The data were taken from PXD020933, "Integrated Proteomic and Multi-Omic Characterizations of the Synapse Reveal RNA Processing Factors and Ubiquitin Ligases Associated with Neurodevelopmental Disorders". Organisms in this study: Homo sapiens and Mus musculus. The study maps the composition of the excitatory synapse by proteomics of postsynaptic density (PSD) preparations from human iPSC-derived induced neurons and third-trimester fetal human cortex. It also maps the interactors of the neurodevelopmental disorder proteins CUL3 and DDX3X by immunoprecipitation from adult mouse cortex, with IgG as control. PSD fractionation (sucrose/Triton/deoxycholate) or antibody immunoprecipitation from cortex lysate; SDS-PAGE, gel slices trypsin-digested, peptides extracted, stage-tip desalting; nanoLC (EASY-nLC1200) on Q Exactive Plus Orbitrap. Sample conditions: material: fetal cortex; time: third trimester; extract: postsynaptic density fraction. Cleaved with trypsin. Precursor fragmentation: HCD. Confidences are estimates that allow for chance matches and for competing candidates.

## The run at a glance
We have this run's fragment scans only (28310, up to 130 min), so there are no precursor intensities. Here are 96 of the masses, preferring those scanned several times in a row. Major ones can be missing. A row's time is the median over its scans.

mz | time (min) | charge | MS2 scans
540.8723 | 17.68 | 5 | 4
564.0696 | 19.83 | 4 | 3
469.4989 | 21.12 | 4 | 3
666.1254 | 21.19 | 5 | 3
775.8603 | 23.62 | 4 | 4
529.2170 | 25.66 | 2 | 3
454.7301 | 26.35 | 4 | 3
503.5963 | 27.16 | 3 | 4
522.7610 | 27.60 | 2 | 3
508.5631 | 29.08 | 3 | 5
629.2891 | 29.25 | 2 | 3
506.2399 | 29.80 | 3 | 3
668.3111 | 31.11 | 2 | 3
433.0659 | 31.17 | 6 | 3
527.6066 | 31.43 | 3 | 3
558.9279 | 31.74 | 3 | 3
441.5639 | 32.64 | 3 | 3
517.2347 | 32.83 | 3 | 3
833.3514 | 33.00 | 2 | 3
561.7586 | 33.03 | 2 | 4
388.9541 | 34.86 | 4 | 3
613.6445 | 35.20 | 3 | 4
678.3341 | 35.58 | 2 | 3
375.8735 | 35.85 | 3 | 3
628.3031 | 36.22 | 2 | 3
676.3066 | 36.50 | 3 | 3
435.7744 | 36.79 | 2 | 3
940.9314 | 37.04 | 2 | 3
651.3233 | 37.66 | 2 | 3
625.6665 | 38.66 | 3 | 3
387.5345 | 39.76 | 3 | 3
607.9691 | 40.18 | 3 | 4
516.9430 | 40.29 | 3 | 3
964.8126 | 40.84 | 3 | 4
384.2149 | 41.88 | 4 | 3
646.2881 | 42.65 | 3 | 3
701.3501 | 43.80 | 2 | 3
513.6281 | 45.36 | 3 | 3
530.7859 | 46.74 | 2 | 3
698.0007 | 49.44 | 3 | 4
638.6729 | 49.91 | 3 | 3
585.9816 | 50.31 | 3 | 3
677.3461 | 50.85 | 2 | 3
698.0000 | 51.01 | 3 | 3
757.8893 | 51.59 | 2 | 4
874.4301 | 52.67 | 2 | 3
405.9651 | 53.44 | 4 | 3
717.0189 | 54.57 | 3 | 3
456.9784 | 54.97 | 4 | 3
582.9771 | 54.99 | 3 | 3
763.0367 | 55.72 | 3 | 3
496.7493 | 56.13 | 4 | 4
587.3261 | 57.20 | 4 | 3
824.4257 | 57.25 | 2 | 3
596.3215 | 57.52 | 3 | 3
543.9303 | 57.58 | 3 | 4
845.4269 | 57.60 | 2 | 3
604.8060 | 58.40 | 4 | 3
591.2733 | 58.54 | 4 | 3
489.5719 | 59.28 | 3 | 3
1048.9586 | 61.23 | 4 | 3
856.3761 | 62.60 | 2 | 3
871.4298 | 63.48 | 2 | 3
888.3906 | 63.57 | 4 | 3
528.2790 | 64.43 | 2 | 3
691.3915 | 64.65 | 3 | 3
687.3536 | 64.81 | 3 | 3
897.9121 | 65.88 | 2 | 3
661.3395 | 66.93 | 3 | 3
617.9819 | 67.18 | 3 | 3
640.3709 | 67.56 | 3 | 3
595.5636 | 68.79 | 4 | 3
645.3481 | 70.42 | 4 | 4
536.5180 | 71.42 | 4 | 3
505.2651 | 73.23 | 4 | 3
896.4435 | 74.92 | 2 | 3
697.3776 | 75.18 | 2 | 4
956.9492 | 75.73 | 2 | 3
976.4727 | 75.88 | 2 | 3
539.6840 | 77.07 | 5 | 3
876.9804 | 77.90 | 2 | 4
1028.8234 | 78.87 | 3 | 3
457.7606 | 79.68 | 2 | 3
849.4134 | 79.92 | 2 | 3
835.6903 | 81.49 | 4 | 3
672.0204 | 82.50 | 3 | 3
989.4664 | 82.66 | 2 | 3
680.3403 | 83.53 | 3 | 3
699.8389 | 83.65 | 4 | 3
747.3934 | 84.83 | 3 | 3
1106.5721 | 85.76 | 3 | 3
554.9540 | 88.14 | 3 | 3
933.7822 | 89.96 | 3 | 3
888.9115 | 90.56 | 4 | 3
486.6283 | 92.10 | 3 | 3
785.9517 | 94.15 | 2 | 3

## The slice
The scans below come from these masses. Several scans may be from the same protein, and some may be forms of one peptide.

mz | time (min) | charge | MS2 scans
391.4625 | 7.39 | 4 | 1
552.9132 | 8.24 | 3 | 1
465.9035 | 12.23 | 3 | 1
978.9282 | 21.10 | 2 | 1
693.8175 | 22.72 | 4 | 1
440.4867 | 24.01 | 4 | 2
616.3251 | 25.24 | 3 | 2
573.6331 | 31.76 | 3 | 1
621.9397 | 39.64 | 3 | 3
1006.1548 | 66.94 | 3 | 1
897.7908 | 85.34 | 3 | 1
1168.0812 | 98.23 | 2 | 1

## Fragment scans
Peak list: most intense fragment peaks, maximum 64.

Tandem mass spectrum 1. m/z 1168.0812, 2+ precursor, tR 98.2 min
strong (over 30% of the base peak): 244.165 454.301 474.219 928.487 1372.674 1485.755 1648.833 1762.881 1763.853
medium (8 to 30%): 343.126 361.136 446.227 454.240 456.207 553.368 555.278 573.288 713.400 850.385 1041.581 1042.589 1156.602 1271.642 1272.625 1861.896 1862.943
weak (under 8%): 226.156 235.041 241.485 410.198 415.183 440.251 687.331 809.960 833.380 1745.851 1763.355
Annotated peaks: 226.16 -> y2-H2O, 244.17 -> y2, 343.13 -> b4-H2O, 361.14 -> b4, 446.23 -> a5, 454.30 -> y4, 456.21 -> b5-H2O, 474.22 -> b5, 553.37 -> y5, 555.28 -> b6-H2O, 573.29 -> b6, 687.33 -> b7, 713.40 -> y6, 850.39 -> b8, 928.49 -> y8, 1041.58 -> y9, 1042.59 -> y9 isotope, 1156.60 -> y10, 1271.64 -> y11, 1372.67 -> y12, 1485.76 -> y13, 1648.83 -> y14, 1745.85 -> y15-NH3, 1762.88 -> y15
Interpretation: DSTGLVNYLTDDLNTC[+57.0215]VPLPK
Chance of being right: 99%
Also possible: -
From: Ankyrin-2 (ANK2, Q01484)

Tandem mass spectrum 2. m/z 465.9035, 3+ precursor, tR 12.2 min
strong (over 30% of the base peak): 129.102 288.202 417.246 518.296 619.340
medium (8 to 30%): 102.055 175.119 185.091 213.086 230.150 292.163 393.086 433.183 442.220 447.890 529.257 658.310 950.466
Annotated peaks: 102.06 -> a1, 175.12 -> y1, 230.15 -> int(TK), 288.20 -> y2, 417.25 -> y3, 518.30 -> y4, 529.26 -> b5-H2O, 619.34 -> y5, 658.31 -> b6-H2O, 950.47 -> y8
Interpretation: ESTKTETTTEIR
Chance of being right: 99%
Also possible: -
From: Ankyrin-2 (ANK2, Q01484)

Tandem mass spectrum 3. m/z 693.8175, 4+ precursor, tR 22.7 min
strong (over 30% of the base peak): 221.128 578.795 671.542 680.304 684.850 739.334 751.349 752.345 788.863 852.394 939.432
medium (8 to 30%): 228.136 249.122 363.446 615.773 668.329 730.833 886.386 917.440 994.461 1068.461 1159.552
Annotated peaks: 221.13 -> a2, 249.12 -> b2, 680.30 -> y6, 739.33 -> b14++, 751.35 -> y7, 788.86 -> b15++, 852.39 -> y8, 917.44 -> b9, 939.43 -> y9, 1068.46 -> y10
Interpretation: TFGSSAHKTQTDSEVQESTATSDETK
Chance of being right: 90%
Also possible: -
From: Ankyrin-2 (ANK2, Q01484)

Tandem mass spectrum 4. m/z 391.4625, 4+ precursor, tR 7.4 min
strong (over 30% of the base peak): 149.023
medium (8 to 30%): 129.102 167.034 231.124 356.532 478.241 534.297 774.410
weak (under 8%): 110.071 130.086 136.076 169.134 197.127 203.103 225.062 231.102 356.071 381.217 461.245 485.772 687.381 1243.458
Annotated peaks: 110.07 -> imm. H, 129.10 -> y1-H2O, 130.09 -> y1-NH3, 203.10 -> a2, 231.10 -> b2, 356.53 -> y10+++, 381.22 -> int(PPVS), 478.24 -> b4-H2O, 485.77 -> y9++, 534.30 -> y10++, 687.38 -> y6, 774.41 -> y7
Interpretation: TEKHPPVSPGRTEK
Chance of being right: 90%
Also possible: -
From: Ankyrin-2 (ANK2, Q01484)

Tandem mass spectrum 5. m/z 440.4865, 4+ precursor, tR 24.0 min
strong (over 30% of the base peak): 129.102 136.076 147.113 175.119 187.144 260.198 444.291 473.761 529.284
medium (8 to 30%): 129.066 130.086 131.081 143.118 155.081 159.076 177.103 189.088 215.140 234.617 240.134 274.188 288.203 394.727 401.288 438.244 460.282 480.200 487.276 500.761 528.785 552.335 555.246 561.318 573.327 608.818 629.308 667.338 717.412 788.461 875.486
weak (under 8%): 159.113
Annotated peaks: 129.10 -> y1-H2O, 130.09 -> y1-NH3, 131.08 -> int(AS-CO), 147.11 -> y1, 159.08 -> int(AS), 240.13 -> b2-NH3, 260.20 -> y2, 394.73 -> y7++, 438.24 -> y8++, 460.28 -> y4, 473.76 -> y9++, 528.79 -> y10-H2O++, 529.28 -> y10-NH3++, 555.25 -> b5-NH3, 667.34 -> b6-H2O, 717.41 -> y6, 788.46 -> y7, 875.49 -> y8
Interpretation: QKEEGLQASAEKAELK
Chance of being right: 90%
Also possible: -
From: Ankyrin-2 (ANK2, Q01484)

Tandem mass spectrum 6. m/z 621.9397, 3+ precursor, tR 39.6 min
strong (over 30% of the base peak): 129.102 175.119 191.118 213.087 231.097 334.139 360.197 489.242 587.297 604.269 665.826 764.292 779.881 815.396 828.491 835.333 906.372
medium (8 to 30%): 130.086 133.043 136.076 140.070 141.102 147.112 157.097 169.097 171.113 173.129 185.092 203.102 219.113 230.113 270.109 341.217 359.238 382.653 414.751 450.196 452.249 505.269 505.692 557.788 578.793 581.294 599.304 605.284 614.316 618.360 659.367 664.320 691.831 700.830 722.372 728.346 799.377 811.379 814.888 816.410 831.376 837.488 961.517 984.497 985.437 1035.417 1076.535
Annotated peaks: 133.04 -> imm. C(cam), 175.12 -> y1, 203.10 -> a2, 213.09 -> b2-H2O, 231.10 -> b2, 360.20 -> y3, 382.65 -> y6++, 489.24 -> y4, 581.29 -> b6-H2O, 599.30 -> b6, 604.27 -> y5, 764.29 -> y6, 811.38 -> b8-H2O, 835.33 -> y7, 906.37 -> y8, 1035.42 -> y9
Interpretation: ETPTGLTEEAAC[+57.0215]DEGQR
Chance of being right: 99%
Also possible: -
From: Ankyrin-2 (ANK2, Q01484)

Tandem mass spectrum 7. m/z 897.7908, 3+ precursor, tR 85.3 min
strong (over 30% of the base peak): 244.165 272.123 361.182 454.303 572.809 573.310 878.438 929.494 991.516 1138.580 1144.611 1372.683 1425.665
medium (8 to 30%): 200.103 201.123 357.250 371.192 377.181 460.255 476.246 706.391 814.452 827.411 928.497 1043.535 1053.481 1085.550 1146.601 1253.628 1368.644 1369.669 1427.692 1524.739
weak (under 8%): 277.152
Relative to scan 1, this peptide measures about 356.20 Da heavier. Shared peaks include that scan's y2, y4, y8 and y12. Moved by the same mass: scan 1's b6 to 929.49 (b9 here), b7 to 1043.54 (b10 here).
Annotated peaks: 201.12 -> a2, 244.17 -> y2, 357.25 -> y3, 377.18 -> int(VNY), 454.30 -> y4, 814.45 -> y7, 928.50 -> y8, 929.49 -> b9, 1043.54 -> b10, 1138.58 -> y10-H2O, 1253.63 -> y11-H2O, 1372.68 -> y12
Interpretation: VEKDSTGLVNYLTDDLNTC[+57.0215]VPLPK
Chance of being right: 90%
Also possible: -
From: Ankyrin-2 (ANK2, Q01484)
Likely co-fragmented peptide: AAEVGDDFLGDFVVGER (2+), giving 272.12 -> b3, 361.18 -> y3, 371.19 -> b4, 460.26 -> y4, 706.39 -> y6, 878.44 -> y8, 991.52 -> y9, 1368.64 -> y12, 1425.67 -> y13, 1524.74 -> y14

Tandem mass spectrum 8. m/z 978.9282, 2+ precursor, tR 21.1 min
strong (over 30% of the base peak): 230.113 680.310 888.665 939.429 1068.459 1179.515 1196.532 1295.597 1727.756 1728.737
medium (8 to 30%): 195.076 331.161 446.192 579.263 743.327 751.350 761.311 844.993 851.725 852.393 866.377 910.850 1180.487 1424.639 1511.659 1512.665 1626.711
Compared with scan 3, this peptide measures about 815.40 Da lighter. The peaks in common include scan 3's y6, y7, y8, y9 and y10.
Annotated peaks: 230.11 -> b2, 331.16 -> b3, 446.19 -> b4, 579.26 -> y5, 680.31 -> y6, 743.33 -> b7-H2O, 751.35 -> y7, 852.39 -> y8, 939.43 -> y9, 1068.46 -> y10, 1179.52 -> y11-NH3, 1196.53 -> y11, 1295.60 -> y12, 1424.64 -> y13, 1511.66 -> y14, 1512.67 -> y14 isotope, 1626.71 -> y15, 1727.76 -> y16
Interpretation: TQTDSEVQESTATSDETK
Chance of being right: 99%
Also possible: -
From: Ankyrin-2 (ANK2, Q01484)

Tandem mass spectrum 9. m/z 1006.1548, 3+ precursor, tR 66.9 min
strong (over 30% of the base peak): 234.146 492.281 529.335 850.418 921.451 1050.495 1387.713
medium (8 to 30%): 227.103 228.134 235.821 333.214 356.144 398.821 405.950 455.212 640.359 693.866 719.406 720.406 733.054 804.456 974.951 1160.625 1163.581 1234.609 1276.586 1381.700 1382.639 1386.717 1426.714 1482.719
Annotated peaks: 228.13 -> b2, 234.15 -> y2, 333.21 -> y3, 356.14 -> int(PEE), 455.21 -> int(PEEV), 492.28 -> int(PPSPL), 529.34 -> y5, 640.36 -> y6-NH3, 693.87 -> y12++, 719.41 -> b7, 720.41 -> b7 isotope, 804.46 -> y7, 1160.63 -> y10, 1386.72 -> y12, 1387.71 -> y12 isotope
Interpretation: VQPPSPLPSSM[+15.9949]DSNSSPEEVQFQPVVSK selected as M+3
Chance of being right: 75%
Also possible: VQPPSPLPSSM[+15.9949]DSN[+0.9840]SSPEEVQFQPVVSK selected as M+2, 15%
From: Ankyrin-2 (ANK2, Q01484)

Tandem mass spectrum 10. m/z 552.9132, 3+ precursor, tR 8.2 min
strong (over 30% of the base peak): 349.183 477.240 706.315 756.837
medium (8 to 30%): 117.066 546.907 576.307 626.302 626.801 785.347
Annotated peaks: 117.07 -> a2, 349.18 -> y3, 477.24 -> y4, 546.91 -> prec-H2O+++, 576.31 -> y5, 626.30 -> y11++, 626.80 -> y11++ isotope, 706.32 -> y12++, 756.84 -> y13++, 785.35 -> y14++
Interpretation: SGTC[+57.0215]TRDESSVQSSR
Chance of being right: 99%
Also possible: -
From: Ankyrin-2 (ANK2, Q01484)

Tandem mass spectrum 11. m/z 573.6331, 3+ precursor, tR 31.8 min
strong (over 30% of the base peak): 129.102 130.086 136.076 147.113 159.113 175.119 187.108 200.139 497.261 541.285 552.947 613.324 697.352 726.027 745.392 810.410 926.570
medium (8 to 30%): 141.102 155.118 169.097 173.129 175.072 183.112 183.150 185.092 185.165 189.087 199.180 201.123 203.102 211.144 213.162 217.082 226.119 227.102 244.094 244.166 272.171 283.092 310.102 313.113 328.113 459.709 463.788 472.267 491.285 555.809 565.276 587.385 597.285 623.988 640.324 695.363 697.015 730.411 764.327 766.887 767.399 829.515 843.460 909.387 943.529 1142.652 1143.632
Annotated peaks: 129.10 -> y1-H2O, 130.09 -> y1-NH3, 147.11 -> y1, 159.11 -> a2, 169.10 -> b2-H2O, 187.11 -> b2, 463.79 -> y8++, 587.39 -> y5, 766.89 -> y14++, 810.41 -> y15++, 829.52 -> y7, 926.57 -> y8, 1142.65 -> y10
Interpretation: VSSSSESEPELAQLKK
Chance of being right: 90%
Also possible: -
From: Ankyrin-2 (ANK2, Q01484)

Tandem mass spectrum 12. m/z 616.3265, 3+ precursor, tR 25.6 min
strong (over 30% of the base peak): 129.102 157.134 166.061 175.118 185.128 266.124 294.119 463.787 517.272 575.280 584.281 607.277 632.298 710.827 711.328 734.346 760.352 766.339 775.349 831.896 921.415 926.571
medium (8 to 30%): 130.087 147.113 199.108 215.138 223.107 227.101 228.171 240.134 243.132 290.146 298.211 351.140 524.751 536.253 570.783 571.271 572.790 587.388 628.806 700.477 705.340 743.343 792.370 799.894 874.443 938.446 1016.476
Relative to scan 11, the neutral mass is about 128.08 Da heavier. Shared peaks include that scan's y1, y5, y8 and y8++.
Annotated peaks: 129.10 -> y1-H2O, 130.09 -> y1-NH3, 147.11 -> y1, 228.17 -> b2, 463.79 -> y8++, 587.39 -> y5, 700.48 -> y6, 705.34 -> b7, 775.35 -> b8-NH3, 792.37 -> b8, 921.42 -> b9, 926.57 -> y8
Interpretation: KVSSSSESEPELAQLKK
Chance of being right: 90%
Also possible: -
From: Ankyrin-2 (ANK2, Q01484)

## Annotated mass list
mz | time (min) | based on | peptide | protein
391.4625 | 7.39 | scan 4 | TEKHPPVSPGRTEK | ANK2
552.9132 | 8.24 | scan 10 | SGTC[+57.0215]TRDESSVQSSR | ANK2
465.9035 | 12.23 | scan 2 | ESTKTETTTEIR | ANK2
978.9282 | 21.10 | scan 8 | TQTDSEVQESTATSDETK | ANK2
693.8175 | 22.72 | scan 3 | TFGSSAHKTQTDSEVQESTATSDETK | ANK2
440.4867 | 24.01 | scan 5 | QKEEGLQASAEKAELK | ANK2
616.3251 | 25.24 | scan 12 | KVSSSSESEPELAQLKK | ANK2
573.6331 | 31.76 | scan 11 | VSSSSESEPELAQLKK | ANK2
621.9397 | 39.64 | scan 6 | ETPTGLTEEAAC[+57.0215]DEGQR | ANK2
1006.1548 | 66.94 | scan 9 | VQPPSPLPSSM[+15.9949]DSNSSPEEVQFQPVVSK selected as M+3 (uncertain) | ANK2
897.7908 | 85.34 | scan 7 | VEKDSTGLVNYLTDDLNTC[+57.0215]VPLPK | ANK2
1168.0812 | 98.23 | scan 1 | DSTGLVNYLTDDLNTC[+57.0215]VPLPK | ANK2

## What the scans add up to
- Scans 1, 2, 3, 4, 5, 6, 7, 8, 9, 10, 11 and 12: 12 peptides of Ankyrin-2 (ANK2, Q01484). These scans cover residues 1568-1582, 1629-1652, 1714-1729, 1922-1935, 2263-2274, 2338-2380, 2659-2675 and 2689-2716 of its 3957 residues.